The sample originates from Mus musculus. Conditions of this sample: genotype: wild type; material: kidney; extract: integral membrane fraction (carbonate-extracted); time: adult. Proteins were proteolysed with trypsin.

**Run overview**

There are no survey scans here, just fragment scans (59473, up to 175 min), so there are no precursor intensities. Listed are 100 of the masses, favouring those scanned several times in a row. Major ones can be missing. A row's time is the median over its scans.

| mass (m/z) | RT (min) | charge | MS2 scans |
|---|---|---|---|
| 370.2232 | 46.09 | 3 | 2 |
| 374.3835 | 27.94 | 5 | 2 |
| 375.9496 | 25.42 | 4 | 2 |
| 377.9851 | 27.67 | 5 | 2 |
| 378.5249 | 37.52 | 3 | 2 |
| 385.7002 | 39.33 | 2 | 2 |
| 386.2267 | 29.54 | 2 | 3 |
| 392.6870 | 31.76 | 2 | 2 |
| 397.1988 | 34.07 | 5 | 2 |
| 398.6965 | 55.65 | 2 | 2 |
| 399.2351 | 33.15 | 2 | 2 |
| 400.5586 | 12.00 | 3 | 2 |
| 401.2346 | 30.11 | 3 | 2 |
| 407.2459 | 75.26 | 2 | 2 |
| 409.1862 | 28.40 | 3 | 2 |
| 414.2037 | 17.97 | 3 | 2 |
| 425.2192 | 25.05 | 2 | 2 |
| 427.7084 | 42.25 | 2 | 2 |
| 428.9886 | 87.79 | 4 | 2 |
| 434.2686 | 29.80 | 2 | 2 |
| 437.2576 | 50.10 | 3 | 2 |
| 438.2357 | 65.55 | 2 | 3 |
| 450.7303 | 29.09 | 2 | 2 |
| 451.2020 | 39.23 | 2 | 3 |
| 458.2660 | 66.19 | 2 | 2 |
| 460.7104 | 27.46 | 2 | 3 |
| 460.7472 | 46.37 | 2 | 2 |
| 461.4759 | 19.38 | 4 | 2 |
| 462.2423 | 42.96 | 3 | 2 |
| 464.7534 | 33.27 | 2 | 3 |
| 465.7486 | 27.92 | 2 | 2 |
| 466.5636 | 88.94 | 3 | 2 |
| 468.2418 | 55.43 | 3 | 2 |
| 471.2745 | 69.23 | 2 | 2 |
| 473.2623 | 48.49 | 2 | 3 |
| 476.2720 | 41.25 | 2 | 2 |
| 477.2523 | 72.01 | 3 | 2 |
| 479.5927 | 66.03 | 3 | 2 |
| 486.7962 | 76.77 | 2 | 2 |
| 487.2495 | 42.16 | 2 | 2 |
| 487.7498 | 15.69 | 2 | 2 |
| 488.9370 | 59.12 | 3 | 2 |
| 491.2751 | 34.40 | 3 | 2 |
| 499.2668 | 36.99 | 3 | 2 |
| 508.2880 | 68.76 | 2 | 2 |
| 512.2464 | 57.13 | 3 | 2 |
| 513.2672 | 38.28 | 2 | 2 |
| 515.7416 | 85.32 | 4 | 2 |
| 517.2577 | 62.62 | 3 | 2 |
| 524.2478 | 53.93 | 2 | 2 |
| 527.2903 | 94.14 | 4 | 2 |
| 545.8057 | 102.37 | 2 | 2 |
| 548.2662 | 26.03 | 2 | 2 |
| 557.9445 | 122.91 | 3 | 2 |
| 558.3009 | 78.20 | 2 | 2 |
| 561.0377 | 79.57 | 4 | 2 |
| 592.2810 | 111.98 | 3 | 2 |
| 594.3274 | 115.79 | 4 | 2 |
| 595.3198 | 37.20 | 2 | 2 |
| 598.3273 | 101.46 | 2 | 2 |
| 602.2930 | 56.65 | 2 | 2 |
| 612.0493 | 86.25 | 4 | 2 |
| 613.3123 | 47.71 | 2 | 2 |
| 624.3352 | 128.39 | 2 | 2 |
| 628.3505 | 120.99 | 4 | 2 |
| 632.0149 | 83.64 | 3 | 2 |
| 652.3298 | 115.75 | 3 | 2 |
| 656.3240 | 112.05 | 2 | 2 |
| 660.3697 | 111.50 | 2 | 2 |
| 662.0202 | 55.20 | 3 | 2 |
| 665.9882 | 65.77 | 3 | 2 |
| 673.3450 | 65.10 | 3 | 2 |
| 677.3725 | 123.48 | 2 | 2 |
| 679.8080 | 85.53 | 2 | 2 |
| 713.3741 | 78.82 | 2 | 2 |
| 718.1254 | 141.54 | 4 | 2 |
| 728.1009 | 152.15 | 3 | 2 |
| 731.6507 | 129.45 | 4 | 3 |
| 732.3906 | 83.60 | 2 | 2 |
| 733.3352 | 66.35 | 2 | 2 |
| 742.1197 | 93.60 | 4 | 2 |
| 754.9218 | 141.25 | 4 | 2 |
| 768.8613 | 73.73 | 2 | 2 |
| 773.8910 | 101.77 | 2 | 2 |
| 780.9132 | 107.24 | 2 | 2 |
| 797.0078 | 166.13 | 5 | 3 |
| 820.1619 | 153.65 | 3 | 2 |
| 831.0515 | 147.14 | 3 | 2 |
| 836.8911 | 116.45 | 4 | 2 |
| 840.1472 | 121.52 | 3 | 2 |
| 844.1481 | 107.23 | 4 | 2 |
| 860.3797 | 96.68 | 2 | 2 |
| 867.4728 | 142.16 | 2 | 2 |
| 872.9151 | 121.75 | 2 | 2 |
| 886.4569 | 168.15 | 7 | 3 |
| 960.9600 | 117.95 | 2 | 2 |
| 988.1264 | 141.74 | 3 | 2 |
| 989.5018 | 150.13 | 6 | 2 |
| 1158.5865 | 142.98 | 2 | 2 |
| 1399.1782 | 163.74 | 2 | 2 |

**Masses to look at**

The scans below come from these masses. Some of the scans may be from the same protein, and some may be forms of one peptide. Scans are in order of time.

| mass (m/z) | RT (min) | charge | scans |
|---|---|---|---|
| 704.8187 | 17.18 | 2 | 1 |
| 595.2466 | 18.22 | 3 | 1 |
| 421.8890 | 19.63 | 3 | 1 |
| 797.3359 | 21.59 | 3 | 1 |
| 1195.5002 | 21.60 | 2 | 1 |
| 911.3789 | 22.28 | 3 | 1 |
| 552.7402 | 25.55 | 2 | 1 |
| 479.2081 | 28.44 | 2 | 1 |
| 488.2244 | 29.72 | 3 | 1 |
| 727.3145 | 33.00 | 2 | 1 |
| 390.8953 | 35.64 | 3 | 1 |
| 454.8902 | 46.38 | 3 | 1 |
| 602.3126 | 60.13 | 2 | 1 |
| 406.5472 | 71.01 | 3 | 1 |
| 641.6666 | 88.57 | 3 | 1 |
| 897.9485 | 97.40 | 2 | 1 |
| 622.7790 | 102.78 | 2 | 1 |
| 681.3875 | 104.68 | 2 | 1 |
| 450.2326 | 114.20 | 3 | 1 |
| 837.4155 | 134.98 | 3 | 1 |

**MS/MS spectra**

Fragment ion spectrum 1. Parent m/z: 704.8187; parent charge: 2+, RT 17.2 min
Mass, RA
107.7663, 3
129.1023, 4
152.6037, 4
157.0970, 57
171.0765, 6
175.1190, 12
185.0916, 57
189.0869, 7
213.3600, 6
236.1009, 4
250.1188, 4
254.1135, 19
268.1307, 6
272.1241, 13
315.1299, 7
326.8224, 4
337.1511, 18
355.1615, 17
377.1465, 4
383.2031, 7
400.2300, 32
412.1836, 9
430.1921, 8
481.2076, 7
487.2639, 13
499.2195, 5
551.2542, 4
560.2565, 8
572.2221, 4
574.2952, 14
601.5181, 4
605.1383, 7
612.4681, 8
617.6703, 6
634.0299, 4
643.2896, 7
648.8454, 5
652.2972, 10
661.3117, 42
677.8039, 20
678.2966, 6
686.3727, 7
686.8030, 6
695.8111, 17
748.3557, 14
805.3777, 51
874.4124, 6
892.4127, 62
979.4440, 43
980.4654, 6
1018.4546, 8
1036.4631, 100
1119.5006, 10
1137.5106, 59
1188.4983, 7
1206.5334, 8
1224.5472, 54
Interpretation: SPSTGSSGSSSSPGAR (99%)
Peak annotations: 157.0970: a2, 171.0765: int(ST-H2O), 175.1190: y1, 185.0916: b2, 189.0869: int(ST), 254.1135: b3-H2O, 272.1241: b3, 355.1615: b4-H2O, 383.2031: y4-NH3, 400.2300: y4, 412.1836: b5-H2O, 430.1921: b5, 487.2639: y5, 499.2195: b6-H2O, 560.2565: y13-H2O 2+, 574.2952: y6, 652.2972: y15-H2O 2+, 661.3117: y15 2+, 695.8111: precursor-H2O 2+, 748.3557: y8, 805.3777: y9, 874.4124: y10-H2O, 892.4127: y10, 979.4440: y11, 1018.4546: y12-H2O, 1036.4631: y12, 1119.5006: y13-H2O, 1137.5106: y13, 1206.5334: y14-H2O, 1224.5472: y14

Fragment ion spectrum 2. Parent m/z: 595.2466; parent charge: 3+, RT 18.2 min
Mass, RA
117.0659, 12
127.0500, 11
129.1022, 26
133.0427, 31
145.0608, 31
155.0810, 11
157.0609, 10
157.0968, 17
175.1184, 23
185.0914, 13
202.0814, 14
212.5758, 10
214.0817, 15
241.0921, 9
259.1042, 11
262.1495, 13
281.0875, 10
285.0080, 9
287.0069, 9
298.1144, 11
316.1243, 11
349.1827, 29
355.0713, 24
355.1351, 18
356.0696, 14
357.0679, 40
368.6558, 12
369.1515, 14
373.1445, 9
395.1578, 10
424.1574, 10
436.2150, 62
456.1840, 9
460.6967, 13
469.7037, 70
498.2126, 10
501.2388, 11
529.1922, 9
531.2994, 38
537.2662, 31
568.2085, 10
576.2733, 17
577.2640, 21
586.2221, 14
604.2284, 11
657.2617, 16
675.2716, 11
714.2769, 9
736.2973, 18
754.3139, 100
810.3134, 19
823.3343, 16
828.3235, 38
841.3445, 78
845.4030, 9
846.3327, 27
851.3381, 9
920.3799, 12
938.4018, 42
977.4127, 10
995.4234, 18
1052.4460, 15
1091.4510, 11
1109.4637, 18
Interpretation: SGGGGGSSGAGGGPSC[+57.0215]GTSSSR (99%)
Peak annotations: 117.0659: a2, 127.0500: b2-H2O, 133.0427: C(cam) immonium, 145.0608: b2, 155.0810: int(GP), 157.0968: int(PS-CO), 175.1184: y1, 185.0914: int(PS), 202.0814: b3, 241.0921: b4-H2O, 259.1042: b4, 262.1495: y2, 298.1144: b5-H2O, 316.1243: b5, 349.1827: y3, 355.1351: b6-H2O, 368.6558: y7-H2O 2+, 369.1515: y7-NH3 2+, 373.1445: b6, 436.2150: y4, 460.6967: y9-H2O 2+, 469.7037: y9 2+, 498.2126: y10 2+, 529.1922: b8-H2O, 537.2662: y5, 576.2733: y6-H2O, 577.2640: y6-NH3, 586.2221: b9-H2O, 604.2284: b9, 657.2617: b10-H2O, 675.2716: b10, 714.2769: b11-H2O, 736.2973: y7-H2O, 754.3139: y7, 823.3343: y8-H2O, 828.3235: b13-H2O, 841.3445: y8, 846.3327: b13, 920.3799: y9-H2O, 938.4018: y9, 977.4127: y10-H2O, 995.4234: y10, 1052.4460: y11, 1091.4510: y12-H2O, 1109.4637: y12

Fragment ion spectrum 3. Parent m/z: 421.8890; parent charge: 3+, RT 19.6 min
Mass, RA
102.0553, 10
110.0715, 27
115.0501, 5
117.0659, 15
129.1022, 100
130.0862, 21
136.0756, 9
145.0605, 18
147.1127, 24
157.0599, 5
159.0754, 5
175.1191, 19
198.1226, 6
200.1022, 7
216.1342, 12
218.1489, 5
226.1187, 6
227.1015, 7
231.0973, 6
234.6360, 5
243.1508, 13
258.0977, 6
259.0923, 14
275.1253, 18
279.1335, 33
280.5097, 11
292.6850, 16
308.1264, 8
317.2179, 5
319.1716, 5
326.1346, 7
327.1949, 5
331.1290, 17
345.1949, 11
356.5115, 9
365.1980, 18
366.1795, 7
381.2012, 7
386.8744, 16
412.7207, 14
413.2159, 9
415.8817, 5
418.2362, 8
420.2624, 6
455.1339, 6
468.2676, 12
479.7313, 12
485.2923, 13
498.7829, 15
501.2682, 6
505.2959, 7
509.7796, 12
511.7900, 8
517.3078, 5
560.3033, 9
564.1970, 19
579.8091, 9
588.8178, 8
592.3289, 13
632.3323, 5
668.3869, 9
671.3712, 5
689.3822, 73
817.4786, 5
Interpretation: SGTNSKPSSTGLK (99%)
Peak annotations: 117.0659: a2, 129.1022: y1-H2O, 130.0862: y1-NH3, 145.0605: b2, 147.1127: y1, 317.2179: y3, 345.1949: y7 2+, 415.8817: precursor-H2O 3+, 501.2682: y10-NH3 2+, 505.2959: y5, 509.7796: y10 2+, 560.3033: y11 2+, 579.8091: y12-H2O 2+, 588.8178: y12 2+, 592.3289: y6, 632.3323: precursor 2+, 671.3712: y7-H2O, 689.3822: y7, 817.4786: y8

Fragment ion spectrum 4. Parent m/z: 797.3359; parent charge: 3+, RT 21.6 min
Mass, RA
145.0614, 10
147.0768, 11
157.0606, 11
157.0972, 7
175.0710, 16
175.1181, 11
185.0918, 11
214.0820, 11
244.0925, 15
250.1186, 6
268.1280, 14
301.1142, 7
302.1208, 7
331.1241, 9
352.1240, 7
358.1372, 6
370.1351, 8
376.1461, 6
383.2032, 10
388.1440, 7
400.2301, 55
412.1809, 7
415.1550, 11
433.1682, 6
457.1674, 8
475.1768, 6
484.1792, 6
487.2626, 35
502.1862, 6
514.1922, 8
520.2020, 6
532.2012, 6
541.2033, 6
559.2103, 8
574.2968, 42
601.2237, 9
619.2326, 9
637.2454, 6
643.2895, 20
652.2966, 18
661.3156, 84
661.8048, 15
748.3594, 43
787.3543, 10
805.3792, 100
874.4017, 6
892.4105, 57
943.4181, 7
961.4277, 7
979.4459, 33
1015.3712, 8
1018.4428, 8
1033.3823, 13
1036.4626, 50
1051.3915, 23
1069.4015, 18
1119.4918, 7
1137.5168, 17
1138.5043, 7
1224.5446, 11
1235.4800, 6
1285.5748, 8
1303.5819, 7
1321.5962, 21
Compared with scan 1, the neutral mass is about 981.36 Da heavier. Recurring here: scan 1's y6, y8, y9, y10, y11, y12, y13 and y14.
Interpretation: SSSSGSGSGSGSGSPSTGSSGSSSSPGAR (99%)
Peak annotations: 145.0614: int(SG), 147.0768: a2, 157.0606: b2-H2O, 157.0972: int(SP-CO), 175.0710: b2, 175.1181: y1, 185.0918: int(SP), 244.0925: b3-H2O, 331.1241: b4-H2O, 383.2032: y4-NH3, 388.1440: b5-H2O, 400.2301: y4, 475.1768: b6-H2O, 487.2626: y5, 532.2012: b7-H2O, 574.2968: y6, 619.2326: b8-H2O, 637.2454: b8, 652.2966: y15-H2O 2+, 748.3594: y8, 805.3792: y9, 874.4017: y10-H2O, 892.4105: y10, 961.4277: y11-H2O, 979.4459: y11, 1036.4626: y12, 1051.3915: b14-H2O, 1069.4015: b14, 1119.4918: y13-H2O, 1137.5168: y13, 1224.5446: y14, 1235.4800: b16-H2O, 1303.5819: y15-H2O, 1321.5962: y15

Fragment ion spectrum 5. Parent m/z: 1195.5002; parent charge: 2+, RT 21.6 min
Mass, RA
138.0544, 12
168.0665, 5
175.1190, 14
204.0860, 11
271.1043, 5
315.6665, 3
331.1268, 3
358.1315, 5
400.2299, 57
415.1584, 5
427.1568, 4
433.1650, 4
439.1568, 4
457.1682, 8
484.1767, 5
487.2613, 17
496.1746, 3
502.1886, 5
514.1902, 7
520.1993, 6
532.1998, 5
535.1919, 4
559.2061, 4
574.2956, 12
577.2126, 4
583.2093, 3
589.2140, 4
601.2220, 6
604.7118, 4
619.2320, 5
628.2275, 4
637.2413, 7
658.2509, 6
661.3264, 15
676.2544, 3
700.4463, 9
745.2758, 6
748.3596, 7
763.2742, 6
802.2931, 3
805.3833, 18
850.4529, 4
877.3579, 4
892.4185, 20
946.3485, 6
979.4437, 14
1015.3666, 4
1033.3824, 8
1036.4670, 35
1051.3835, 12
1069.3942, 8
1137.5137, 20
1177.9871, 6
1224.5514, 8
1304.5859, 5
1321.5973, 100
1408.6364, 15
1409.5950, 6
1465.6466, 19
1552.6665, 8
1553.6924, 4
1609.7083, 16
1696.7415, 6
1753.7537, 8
The same neutral mass as scan 4, at another charge and at about the same time. The peaks in common include scan 4's y8, y9, y10, y11, y12, y13, y14 and y15.
Interpretation: SSSSGSGSGSGSGSPSTGSSGSSSSPGAR (99%)
Peak annotations: 175.1190: y1, 331.1268: b4-H2O, 400.2299: y4, 487.2613: y5, 532.1998: b7-H2O, 574.2956: y6, 619.2320: b8-H2O, 637.2413: b8, 661.3264: y7, 676.2544: b9-H2O, 748.3596: y8, 805.3833: y9, 892.4185: y10, 979.4437: y11, 1036.4670: y12, 1051.3835: b14-H2O, 1069.3942: b14, 1137.5137: y13, 1224.5514: y14, 1304.5859: y15-NH3, 1321.5973: y15, 1408.6364: y16, 1465.6466: y17, 1552.6665: y18, 1609.7083: y19, 1696.7415: y20, 1753.7537: y21

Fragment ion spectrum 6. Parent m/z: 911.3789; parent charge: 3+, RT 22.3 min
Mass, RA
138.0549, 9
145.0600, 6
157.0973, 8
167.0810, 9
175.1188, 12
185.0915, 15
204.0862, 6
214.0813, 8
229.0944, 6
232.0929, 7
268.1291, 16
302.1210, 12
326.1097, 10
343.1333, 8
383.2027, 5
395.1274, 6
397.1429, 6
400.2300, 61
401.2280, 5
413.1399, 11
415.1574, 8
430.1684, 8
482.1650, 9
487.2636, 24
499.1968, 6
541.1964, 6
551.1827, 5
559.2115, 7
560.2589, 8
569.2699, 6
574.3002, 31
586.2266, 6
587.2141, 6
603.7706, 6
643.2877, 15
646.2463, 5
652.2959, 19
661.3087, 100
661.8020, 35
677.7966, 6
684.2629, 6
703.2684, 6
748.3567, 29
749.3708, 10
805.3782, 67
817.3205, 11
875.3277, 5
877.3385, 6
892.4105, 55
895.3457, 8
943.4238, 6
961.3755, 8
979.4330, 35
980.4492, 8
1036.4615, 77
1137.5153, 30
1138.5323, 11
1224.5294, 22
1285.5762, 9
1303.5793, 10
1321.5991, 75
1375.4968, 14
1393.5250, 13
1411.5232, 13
Relative to scan 4, the neutral mass is about 342.13 Da heavier. The peaks in common include scan 4's y8, y9, y10, y11, y12, y13, y14 and y15. Moved by the same mass: that scan's b14 to 1411.5232 (b19 here).
Interpretation: GGGGNSSSSGSGSGSGSGSPSTGSSGSSSSPGAR (90%)
Peak annotations: 145.0600: int(SG), 157.0973: int(SP-CO), 167.0810: int(SP-H2O), 175.1188: y1, 185.0915: int(SP), 214.0813: int(SSG-H2O), 229.0944: b4, 232.0929: int(SSG), 326.1097: b5-NH3, 343.1333: b5, 383.2027: y4-NH3, 400.2300: y4, 413.1399: b6-NH3, 430.1684: b6, 487.2636: y5, 499.1968: b7-H2O, 560.2589: y13-H2O 2+, 569.2699: y13 2+, 574.3002: y6, 586.2266: b8-H2O, 587.2141: b8-NH3, 603.7706: y14-H2O 2+, 652.2959: y15-H2O 2+, 661.3087: y15 2+, 748.3567: y8, 805.3782: y9, 817.3205: b11-H2O, 875.3277: b12-NH3, 892.4105: y10, 961.3755: b13-H2O, 979.4330: y11, 1036.4615: y12, 1137.5153: y13, 1224.5294: y14, 1303.5793: y15-H2O, 1321.5991: y15, 1393.5250: b19-H2O, 1411.5232: b19

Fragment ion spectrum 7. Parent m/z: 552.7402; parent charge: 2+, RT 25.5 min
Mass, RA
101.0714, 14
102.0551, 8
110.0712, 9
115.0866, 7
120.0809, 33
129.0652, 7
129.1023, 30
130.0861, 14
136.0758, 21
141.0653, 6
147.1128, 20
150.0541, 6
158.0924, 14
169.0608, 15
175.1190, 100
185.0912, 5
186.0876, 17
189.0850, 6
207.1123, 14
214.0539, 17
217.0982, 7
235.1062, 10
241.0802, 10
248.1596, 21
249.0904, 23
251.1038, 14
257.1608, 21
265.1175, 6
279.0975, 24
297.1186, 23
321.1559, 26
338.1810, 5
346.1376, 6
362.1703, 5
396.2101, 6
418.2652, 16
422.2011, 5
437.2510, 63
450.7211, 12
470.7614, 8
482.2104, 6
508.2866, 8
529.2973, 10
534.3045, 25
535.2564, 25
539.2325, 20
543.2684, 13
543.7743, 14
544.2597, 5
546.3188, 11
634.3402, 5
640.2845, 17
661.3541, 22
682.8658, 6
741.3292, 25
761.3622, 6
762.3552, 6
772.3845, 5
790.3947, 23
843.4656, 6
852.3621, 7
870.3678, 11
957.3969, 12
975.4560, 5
Interpretation: FSETTGC[+47.9847]RR (85%)
Peak annotations: 102.0551: E immonium, 120.0809: F immonium, 158.0924: y1-NH3, 175.1190: y1, 207.1123: a2, 217.0982: b2-H2O, 235.1062: b2, 346.1376: b3-H2O, 482.2104: y3, 539.2325: y4, 640.2845: y5, 741.3292: y6, 852.3621: y7-H2O, 870.3678: y7, 957.3969: y8

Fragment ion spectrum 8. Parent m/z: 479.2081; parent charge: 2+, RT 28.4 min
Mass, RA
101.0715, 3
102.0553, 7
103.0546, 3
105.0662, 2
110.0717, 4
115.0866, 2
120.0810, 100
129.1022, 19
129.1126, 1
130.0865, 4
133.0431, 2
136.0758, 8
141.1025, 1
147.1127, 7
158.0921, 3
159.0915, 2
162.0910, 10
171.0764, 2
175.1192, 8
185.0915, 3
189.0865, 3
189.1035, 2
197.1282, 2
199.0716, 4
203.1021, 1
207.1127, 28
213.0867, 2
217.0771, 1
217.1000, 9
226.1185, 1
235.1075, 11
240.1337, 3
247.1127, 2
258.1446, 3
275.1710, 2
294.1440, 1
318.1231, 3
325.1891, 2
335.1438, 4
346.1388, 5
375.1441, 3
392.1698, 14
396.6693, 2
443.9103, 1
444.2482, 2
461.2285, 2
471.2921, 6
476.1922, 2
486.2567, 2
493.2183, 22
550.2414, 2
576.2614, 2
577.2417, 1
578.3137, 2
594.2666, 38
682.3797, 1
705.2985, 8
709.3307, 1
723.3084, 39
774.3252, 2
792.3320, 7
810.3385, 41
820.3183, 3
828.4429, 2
Relative to scan 7, this peptide measures about 147.06 Da lighter. Recurring here: that scan's b2 and y1. Shifted by that mass: that scan's y4 to 392.1698 (y3 here), y5 to 493.2183 (y4 here), y6 to 594.2666 (y5 here), y7 to 723.3084 (y6 here), y8 to 810.3385 (y7 here).
Interpretation: FSETTGC[+57.0215]R (99%)
Peak annotations: 102.0553: E immonium, 120.0810: F immonium, 129.1126: R immonium, 133.0431: C(cam) immonium, 158.0921: y1-NH3, 175.1192: y1, 185.0915: int(TT-H2O), 203.1021: int(TT), 207.1127: a2, 217.1000: b2-H2O, 235.1075: b2, 247.1127: y4 2+, 318.1231: y2-NH3, 346.1388: b3-H2O, 375.1441: y3-NH3, 392.1698: y3, 396.6693: y7-H2O 2+, 476.1922: y4-NH3, 493.2183: y4, 576.2614: y5-H2O, 577.2417: y5-NH3, 594.2666: y5, 705.2985: y6-H2O, 723.3084: y6, 792.3320: y7-H2O, 810.3385: y7

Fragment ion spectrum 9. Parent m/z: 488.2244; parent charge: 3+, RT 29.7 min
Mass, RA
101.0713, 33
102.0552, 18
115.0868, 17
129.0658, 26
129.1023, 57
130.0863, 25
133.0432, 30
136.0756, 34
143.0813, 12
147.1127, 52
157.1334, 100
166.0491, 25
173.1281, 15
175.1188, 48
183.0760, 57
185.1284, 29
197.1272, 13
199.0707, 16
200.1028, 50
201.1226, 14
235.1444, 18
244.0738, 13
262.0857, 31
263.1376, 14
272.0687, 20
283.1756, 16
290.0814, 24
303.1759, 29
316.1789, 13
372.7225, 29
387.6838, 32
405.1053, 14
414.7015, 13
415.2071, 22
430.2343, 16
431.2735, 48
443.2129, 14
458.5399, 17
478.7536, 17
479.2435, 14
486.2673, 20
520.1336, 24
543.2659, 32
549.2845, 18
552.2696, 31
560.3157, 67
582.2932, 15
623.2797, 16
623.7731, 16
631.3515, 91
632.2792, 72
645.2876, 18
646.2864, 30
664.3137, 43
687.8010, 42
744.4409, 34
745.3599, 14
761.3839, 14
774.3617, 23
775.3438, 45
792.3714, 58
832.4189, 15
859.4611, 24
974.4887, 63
Interpretation: AQC[+57.0215]EDDLAEKQR (99%)
Peak annotations: 101.0713: Q immonium, 102.0552: E immonium, 133.0432: C(cam) immonium, 157.1334: int(LA-CO), 175.1188: y1, 183.0760: b2-NH3, 185.1284: int(LA), 200.1028: b2, 262.0857: int(C[+57.0215]E-CO), 272.0687: int(C[+57.0215]E-H2O), 290.0814: int(C[+57.0215]E), 303.1759: y2, 316.1789: y5 2+, 372.7225: y6 2+, 405.1053: int(C[+57.0215]ED), 430.2343: y7 2+, 431.2735: y3, 520.1336: int(C[+57.0215]EDD), 543.2659: y9-H2O 2+, 552.2696: y9 2+, 560.3157: y4, 623.2797: y10-H2O 2+, 623.7731: y10-NH3 2+, 631.3515: y5, 632.2792: y10 2+, 687.8010: y11-NH3 2+, 744.4409: y6, 859.4611: y7, 974.4887: y8

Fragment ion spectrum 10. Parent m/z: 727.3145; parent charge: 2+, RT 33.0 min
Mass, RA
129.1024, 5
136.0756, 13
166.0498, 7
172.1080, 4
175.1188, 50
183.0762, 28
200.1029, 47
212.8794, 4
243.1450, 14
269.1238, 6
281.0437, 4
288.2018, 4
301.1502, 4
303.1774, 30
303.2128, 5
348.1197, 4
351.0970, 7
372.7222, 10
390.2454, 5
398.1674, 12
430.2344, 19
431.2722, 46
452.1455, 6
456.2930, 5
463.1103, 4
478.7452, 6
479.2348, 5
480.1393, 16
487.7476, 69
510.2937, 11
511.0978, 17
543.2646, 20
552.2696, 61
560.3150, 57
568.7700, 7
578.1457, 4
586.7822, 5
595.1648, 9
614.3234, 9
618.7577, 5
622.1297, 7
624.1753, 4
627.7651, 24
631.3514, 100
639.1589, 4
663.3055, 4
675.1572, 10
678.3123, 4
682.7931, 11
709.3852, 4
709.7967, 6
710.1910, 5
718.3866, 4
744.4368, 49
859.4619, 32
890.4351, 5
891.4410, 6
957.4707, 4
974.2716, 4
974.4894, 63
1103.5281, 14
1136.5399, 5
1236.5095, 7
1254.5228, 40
Relative to scan 9, this peptide measures about 9.04 Da lighter. Shared peaks include scan 9's y4, y5, y6, y6 2+, y7, y7 2+, y8 and y9 2+. Shifted by that mass, divided by the ion's charge: that scan's y10 2+ to 627.7651.
Interpretation: AQC[+47.9847]EDDLAEKQR (90%)
Peak annotations: 172.1080: a2, 175.1188: y1, 183.0762: b2-NH3, 200.1029: b2, 281.0437: int(C[+47.9847]E), 303.1774: y2, 351.0970: b3, 372.7222: y6 2+, 430.2344: y7 2+, 431.2722: y3, 452.1455: a4, 463.1103: b4-NH3, 478.7452: y8-H2O 2+, 479.2348: y8-NH3 2+, 480.1393: b4, 487.7476: y8 2+, 511.0978: int(C[+47.9847]EDD), 543.2646: y9-H2O 2+, 552.2696: y9 2+, 560.3150: y4, 595.1648: b5, 614.3234: y5-NH3, 618.7577: y10-H2O 2+, 627.7651: y10 2+, 631.3514: y5, 682.7931: y11-H2O 2+, 710.1910: b6, 744.4368: y6, 859.4619: y7, 957.4707: y8-NH3, 974.4894: y8, 1103.5281: y9, 1236.5095: y10-H2O, 1254.5228: y10

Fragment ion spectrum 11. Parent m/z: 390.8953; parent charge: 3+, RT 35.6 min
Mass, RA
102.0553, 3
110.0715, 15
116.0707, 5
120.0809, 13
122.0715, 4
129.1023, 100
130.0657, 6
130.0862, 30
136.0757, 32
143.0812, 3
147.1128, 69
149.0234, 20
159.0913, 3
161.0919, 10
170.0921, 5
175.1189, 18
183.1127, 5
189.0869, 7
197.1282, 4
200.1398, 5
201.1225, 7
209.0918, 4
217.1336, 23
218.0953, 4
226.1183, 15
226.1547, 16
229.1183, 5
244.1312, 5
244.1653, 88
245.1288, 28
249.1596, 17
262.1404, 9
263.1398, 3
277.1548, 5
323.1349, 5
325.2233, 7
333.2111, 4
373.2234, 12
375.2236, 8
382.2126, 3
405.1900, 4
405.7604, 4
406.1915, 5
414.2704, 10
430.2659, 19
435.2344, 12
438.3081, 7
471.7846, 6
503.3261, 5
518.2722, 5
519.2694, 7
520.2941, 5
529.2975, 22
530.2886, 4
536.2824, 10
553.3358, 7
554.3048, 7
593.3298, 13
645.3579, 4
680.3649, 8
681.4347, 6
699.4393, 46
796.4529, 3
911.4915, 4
Interpretation: IDDKPVKIDK (99%)
Peak annotations: 129.1023: y1-H2O, 130.0862: y1-NH3, 147.1128: y1, 201.1225: a2, 229.1183: b2, 244.1312: y2-H2O, 262.1404: y2, 325.2233: int(KPV), 375.2236: y3, 405.7604: y7-NH3 2+, 414.2704: y7 2+, 438.3081: int(PVKI), 471.7846: y8 2+, 520.2941: y9-H2O 2+, 529.2975: y9 2+, 553.3358: int(PVKID), 681.4347: y6-H2O, 699.4393: y6, 796.4529: b7
Likely co-fragmented peptide: TSYPSVK (2+, m/z 391.21): 189.0869: b2, 333.2111: y3, 430.2659: y4, 593.3298: y5, 680.3649: y6

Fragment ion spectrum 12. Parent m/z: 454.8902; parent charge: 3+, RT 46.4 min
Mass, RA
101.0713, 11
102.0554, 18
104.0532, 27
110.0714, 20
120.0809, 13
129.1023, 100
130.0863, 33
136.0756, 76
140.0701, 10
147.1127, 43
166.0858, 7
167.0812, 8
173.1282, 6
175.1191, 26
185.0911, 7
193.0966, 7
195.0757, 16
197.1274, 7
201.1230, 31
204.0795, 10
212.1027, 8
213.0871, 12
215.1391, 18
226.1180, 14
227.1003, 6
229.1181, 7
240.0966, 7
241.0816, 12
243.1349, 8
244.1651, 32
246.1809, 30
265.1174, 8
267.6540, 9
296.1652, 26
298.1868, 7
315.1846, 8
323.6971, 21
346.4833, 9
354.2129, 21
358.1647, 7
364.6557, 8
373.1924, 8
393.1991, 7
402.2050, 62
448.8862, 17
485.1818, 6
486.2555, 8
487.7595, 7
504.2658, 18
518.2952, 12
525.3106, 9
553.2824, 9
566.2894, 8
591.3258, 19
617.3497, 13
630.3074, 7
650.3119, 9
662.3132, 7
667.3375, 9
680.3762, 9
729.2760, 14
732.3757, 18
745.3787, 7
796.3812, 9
Interpretation: QEMNKDLEEVK (99%)
Peak annotations: 101.0713: a1, 102.0554: E immonium, 104.0532: M immonium, 129.1023: y1-H2O, 130.0863: y1-NH3, 147.1127: y1, 240.0966: b2-H2O, 241.0816: b2-NH3, 246.1809: y2, 364.6557: b6-H2O 2+, 448.8862: precursor-H2O 3+, 485.1818: b4-H2O, 486.2555: y4-H2O, 487.7595: y8 2+, 504.2658: y4, 553.2824: y9 2+, 617.3497: y5, 732.3757: y6

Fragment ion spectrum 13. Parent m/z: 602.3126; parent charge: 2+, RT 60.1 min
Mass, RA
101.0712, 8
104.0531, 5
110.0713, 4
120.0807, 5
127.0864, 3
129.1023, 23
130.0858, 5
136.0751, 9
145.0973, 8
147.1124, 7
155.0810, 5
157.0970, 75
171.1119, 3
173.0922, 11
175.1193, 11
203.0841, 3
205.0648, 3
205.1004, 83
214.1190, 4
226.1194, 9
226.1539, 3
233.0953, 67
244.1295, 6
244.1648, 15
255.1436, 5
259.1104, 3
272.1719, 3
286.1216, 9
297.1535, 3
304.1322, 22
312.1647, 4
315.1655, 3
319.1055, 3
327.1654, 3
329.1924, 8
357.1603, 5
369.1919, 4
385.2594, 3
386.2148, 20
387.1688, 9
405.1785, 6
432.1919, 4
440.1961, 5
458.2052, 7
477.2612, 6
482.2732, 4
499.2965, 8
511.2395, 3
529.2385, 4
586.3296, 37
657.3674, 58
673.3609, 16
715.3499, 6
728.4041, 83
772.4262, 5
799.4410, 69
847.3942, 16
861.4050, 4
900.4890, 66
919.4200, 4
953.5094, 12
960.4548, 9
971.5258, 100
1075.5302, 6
Interpretation: TMATAAASIGGPR (99%)
Peak annotations: 104.0531: M immonium, 127.0864: int(GP-CO), 145.0973: int(AT-CO), 155.0810: int(GP), 171.1119: int(IG), 173.0922: int(AT), 175.1193: y1, 203.0841: int(MA), 205.1004: a2, 214.1190: int(AAA), 226.1194: int(ATA-H2O), 233.0953: b2, 244.1295: int(ATA), 255.1436: y2-NH3, 272.1719: y2, 286.1216: b3-H2O, 304.1322: b3, 312.1647: y3-NH3, 315.1655: int(ATAA), 329.1924: y3, 369.1919: y4-NH3, 386.2148: y4, 387.1688: b4-H2O, 405.1785: b4, 458.2052: b5-H2O, 477.2612: y11-H2O 2+, 482.2732: y5-NH3, 499.2965: y5, 529.2385: b6-H2O, 586.3296: y6, 657.3674: y7, 728.4041: y8, 799.4410: y9, 900.4890: y10, 953.5094: y11-H2O, 971.5258: y11

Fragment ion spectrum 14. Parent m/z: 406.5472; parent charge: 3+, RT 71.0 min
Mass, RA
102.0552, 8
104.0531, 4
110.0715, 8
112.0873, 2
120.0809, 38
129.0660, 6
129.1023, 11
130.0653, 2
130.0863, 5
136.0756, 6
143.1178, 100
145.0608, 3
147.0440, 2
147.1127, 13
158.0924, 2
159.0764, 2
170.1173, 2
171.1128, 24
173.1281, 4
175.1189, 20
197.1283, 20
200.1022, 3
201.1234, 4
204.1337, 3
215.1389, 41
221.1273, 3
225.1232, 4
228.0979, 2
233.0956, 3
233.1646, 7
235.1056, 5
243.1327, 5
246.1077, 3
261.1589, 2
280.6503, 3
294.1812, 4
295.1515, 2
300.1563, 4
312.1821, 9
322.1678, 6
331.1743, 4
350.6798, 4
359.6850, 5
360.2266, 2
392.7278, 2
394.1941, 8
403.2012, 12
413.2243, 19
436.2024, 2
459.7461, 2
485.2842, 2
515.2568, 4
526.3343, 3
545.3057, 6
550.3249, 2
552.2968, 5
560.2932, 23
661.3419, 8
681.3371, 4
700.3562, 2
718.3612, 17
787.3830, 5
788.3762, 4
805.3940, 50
Interpretation: GLEISGTFTHR (99%)
Peak annotations: 102.0552: E immonium, 110.0715: H immonium, 112.0873: R-NH3 immonium, 120.0809: F immonium, 143.1178: a2, 145.0608: int(SG), 158.0924: y1-NH3, 159.0764: int(GT), 171.1128: b2, 173.1281: int(IS-CO), 175.1189: y1, 201.1234: int(IS), 215.1389: int(LE-CO), 225.1232: int(LE-H2O), 228.0979: int(SGT-H2O), 243.1327: int(LE), 246.1077: int(SGT), 280.6503: y4 2+, 295.1515: y2-NH3, 300.1563: b3, 322.1678: y5-H2O 2+, 331.1743: y5 2+, 350.6798: y6-H2O 2+, 359.6850: y6 2+, 394.1941: y7-H2O 2+, 403.2012: y7 2+, 413.2243: y3, 459.7461: y8 2+, 515.2568: y9-H2O 2+, 560.2932: y4, 661.3419: y5, 700.3562: y6-H2O, 718.3612: y6

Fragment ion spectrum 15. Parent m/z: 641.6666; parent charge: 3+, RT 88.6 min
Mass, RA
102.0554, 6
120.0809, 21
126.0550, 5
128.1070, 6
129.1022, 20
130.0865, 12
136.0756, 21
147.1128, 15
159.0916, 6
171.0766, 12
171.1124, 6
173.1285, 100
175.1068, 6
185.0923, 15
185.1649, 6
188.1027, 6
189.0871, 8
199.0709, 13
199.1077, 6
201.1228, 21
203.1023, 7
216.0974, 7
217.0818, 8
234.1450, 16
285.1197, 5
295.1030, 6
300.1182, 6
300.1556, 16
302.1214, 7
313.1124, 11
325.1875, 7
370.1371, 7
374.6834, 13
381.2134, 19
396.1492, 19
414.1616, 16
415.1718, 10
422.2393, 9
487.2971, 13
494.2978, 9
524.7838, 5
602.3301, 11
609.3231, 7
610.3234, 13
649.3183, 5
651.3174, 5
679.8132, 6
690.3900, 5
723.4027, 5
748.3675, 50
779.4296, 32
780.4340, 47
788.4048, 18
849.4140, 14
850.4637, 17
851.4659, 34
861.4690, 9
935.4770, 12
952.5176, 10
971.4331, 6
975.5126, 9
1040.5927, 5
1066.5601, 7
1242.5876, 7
Interpretation: KVYEEVLNVTPNDGFAK (99%)
Peak annotations: 102.0554: E immonium, 120.0809: F immonium, 129.1022: y1-H2O, 130.0865: y1-NH3, 136.0756: Y immonium, 147.1128: y1, 201.1228: y2-NH3, 374.6834: y7 2+, 422.2393: y4, 649.3183: b5, 651.3174: y6, 748.3675: y7, 849.4140: y8, 861.4690: b7, 975.5126: b8

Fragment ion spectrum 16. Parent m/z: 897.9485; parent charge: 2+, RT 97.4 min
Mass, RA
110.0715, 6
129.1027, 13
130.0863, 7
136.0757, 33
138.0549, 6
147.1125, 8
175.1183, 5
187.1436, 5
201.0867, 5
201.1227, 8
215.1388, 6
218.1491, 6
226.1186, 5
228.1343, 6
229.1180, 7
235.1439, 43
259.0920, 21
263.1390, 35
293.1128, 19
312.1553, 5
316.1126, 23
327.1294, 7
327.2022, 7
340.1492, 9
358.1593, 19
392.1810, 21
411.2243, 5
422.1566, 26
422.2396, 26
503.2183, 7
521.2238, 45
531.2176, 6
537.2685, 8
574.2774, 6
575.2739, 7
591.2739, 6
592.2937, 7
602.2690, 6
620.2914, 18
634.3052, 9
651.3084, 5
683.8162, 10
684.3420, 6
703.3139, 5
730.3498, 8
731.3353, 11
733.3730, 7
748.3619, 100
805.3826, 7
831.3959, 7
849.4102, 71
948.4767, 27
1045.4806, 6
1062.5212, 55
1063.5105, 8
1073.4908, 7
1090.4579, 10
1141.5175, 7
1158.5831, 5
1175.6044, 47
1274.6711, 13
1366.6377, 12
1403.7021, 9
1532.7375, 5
Relative to scan 15, this peptide measures about 128.10 Da lighter. The peaks in common include that scan's y1, y4, y6, y7 and y8. Moved by the same mass: that scan's b5 to 521.2238 (b4 here), b7 to 733.3730 (b6 here).
Interpretation: VYEEVLNVTPNDGFAK (99%)
Peak annotations: 129.1027: y1-H2O, 130.0863: y1-NH3, 136.0757: Y immonium, 147.1125: y1, 201.1227: y2-NH3, 218.1491: y2, 228.1343: int(LN), 229.1180: int(EV), 235.1439: a2, 259.0920: int(EE), 263.1390: b2, 293.1128: int(YE), 327.1294: int(PND), 327.2022: int(VLN), 340.1492: int(EEV-H2O), 358.1593: int(EEV), 392.1810: b3, 422.1566: int(YEE), 422.2396: y4, 521.2238: b4, 531.2176: int(PNDGF), 537.2685: y5, 592.2937: a5, 620.2914: b5, 651.3084: y6, 730.3498: y7-H2O, 731.3353: y7-NH3, 733.3730: b6, 748.3619: y7, 831.3959: y8-H2O, 849.4102: y8, 948.4767: y9, 1062.5212: y10, 1158.5831: y11-NH3, 1175.6044: y11, 1274.6711: y12, 1403.7021: y13

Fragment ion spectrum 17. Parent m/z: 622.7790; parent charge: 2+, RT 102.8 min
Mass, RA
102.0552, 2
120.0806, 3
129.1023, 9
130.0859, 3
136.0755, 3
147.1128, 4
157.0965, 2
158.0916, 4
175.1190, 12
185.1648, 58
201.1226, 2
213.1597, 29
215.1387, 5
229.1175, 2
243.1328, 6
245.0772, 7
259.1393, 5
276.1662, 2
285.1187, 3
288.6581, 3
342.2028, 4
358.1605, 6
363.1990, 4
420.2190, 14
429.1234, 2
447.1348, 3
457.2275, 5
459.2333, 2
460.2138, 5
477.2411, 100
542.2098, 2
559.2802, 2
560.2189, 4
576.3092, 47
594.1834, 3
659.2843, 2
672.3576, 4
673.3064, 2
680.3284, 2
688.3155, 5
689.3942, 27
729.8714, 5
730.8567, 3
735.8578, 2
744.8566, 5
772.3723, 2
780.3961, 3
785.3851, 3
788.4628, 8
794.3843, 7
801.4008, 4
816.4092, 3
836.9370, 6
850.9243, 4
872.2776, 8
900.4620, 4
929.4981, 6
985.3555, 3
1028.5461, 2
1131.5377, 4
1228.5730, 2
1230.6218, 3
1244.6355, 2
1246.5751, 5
Interpretation: no peptide assigned

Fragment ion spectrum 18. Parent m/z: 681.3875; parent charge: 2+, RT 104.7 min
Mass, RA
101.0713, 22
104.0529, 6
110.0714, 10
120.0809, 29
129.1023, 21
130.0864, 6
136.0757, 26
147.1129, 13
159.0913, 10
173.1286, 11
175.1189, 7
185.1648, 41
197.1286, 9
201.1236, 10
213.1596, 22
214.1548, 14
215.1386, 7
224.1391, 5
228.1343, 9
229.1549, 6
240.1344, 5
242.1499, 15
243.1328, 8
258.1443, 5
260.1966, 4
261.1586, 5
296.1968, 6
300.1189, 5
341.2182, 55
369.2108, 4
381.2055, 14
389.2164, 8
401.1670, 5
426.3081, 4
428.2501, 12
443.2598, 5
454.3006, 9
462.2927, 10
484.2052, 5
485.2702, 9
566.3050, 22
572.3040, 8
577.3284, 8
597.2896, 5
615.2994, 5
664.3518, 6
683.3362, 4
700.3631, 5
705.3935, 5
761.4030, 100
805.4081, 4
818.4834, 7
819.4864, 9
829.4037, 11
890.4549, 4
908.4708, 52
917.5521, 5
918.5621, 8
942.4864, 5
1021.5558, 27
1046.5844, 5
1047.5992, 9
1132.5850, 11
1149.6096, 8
Interpretation: LVQLFPSDTTLK (99%)
Peak annotations: 101.0713: Q immonium, 120.0809: F immonium, 129.1023: y1-H2O, 130.0864: y1-NH3, 147.1129: y1, 185.1648: a2, 197.1286: int(TL-H2O), 213.1596: b2, 214.1548: int(QL-CO), 215.1386: int(TL), 228.1343: int(VQ), 242.1499: int(QL), 260.1966: y2, 261.1586: int(LF), 300.1189: int(PSD), 341.2182: b3, 381.2055: y7 2+, 389.2164: int(QLF), 401.1670: int(PSDT), 426.3081: a4, 454.3006: b4, 462.2927: y4, 566.3050: y10-H2O 2+, 615.2994: int(PSDTTL), 664.3518: y6, 761.4030: y7, 890.4549: y8-H2O, 908.4708: y8, 1021.5558: y9, 1132.5850: y10-NH3, 1149.6096: y10

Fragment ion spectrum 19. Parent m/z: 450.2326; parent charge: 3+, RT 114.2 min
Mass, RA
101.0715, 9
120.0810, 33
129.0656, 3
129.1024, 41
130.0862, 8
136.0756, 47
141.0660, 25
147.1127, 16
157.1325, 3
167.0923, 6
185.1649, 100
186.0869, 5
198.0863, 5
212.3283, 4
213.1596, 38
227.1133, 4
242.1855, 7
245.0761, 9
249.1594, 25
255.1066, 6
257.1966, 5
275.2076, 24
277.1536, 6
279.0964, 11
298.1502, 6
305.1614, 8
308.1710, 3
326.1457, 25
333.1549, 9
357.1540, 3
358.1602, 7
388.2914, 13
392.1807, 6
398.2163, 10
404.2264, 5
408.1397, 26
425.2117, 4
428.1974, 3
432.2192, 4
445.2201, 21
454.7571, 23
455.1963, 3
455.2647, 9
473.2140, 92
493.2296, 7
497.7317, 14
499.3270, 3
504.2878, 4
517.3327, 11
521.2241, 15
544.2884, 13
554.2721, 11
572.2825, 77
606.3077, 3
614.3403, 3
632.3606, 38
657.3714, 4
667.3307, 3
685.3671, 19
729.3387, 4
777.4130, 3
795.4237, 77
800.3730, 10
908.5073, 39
Interpretation: none found

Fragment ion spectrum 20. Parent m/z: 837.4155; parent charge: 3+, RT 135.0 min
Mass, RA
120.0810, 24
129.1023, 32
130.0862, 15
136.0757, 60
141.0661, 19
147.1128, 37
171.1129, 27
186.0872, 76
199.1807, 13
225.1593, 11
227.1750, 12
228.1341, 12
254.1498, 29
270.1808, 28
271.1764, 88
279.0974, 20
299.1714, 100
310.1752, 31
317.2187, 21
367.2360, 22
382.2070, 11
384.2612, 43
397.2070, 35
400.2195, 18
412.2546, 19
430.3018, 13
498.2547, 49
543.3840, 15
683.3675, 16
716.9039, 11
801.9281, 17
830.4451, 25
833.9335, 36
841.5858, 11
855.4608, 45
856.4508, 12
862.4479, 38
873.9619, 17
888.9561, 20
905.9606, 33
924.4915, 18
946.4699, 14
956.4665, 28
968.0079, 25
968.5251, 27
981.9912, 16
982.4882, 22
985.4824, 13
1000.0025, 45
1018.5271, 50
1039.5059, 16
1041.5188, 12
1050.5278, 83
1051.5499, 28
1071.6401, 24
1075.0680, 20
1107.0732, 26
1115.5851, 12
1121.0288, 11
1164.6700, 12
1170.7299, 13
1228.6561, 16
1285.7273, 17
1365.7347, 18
Interpretation: LGVYDADGDGDFDVDDAKVLLGLK (99%)
Peak annotations: 120.0810: F immonium, 129.1023: y1-H2O, 130.0862: y1-NH3, 136.0757: Y immonium, 147.1128: y1, 171.1129: b2, 270.1808: b3, 317.2187: y3, 430.3018: y4, 543.3840: y5, 716.9039: y13 2+, 841.5858: y8, 888.9561: y17 2+, 946.4699: y18 2+, 981.9912: y19 2+, 982.4882: y19 2+ isotope, 1039.5059: y20 2+, 1071.6401: y10, 1121.0288: y21 2+, 1285.7273: y12
Likely co-fragmented peptide: GGALLTSTSGPGFHLM[+15.9949]LPFITSYK (3+, m/z 837.77): 186.0872: b3, 299.1714: b4, 310.1752: y2, 397.2070: y3, 412.2546: b5, 498.2547: y4, 855.4608: y7, 1115.5851: y9, 1228.6561: y10

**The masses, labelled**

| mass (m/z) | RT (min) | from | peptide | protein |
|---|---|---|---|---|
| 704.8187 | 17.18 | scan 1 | SPSTGSSGSSSSPGAR | Asph |
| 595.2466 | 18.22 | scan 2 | SGGGGGSSGAGGGPSC[+57.0215]GTSSSR | Spcs2 |
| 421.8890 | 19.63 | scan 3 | SGTNSKPSSTGLK | Rab13 |
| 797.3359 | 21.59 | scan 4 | SSSSGSGSGSGSGSPSTGSSGSSSSPGAR | Asph |
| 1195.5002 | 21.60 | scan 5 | SSSSGSGSGSGSGSPSTGSSGSSSSPGAR | Asph |
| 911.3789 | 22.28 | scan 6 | GGGGNSSSSGSGSGSGSGSPSTGSSGSSSSPGAR | Asph |
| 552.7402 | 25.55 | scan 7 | FSETTGC[+47.9847]RR | Asph |
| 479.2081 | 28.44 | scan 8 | FSETTGC[+57.0215]R | Asph |
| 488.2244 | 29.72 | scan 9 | AQC[+57.0215]EDDLAEKQR | Asph |
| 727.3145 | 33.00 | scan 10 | AQC[+47.9847]EDDLAEKQR | Asph |
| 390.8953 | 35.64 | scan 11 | IDDKPVKIDK | Spcs2 |
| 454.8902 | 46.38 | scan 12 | QEMNKDLEEVK | Apoa1 |
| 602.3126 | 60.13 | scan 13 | TMATAAASIGGPR | Tmem9 |
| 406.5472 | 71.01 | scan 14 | GLEISGTFTHR | Ap2b1 |
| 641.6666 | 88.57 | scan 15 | KVYEEVLNVTPNDGFAK | Asph |
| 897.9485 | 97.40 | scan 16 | VYEEVLNVTPNDGFAK | Asph |
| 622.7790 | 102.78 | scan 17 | no label | - |
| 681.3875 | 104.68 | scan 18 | LVQLFPSDTTLK | Asph |
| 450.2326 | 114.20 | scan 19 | no label | - |
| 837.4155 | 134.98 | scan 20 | LGVYDADGDGDFDVDDAKVLLGLK | Asph |

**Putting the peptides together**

- Scans 1, 4, 5, 6, 7, 8, 9, 10, 15, 16, 18 and 20: 10 peptides of Aspartyl/asparaginyl beta-hydroxylase (Asph, Q8BSY0). These scans cover residues 9-42, 96-119, 365-376, 429-440, 458-474 and 637-645 of its 741 residues.
- Scans 2 and 11: 2 peptides of Signal peptidase complex subunit 2 (Spcs2, Q9CYN2). These scans cover residues 11-32 and 41-50 of its 226 residues.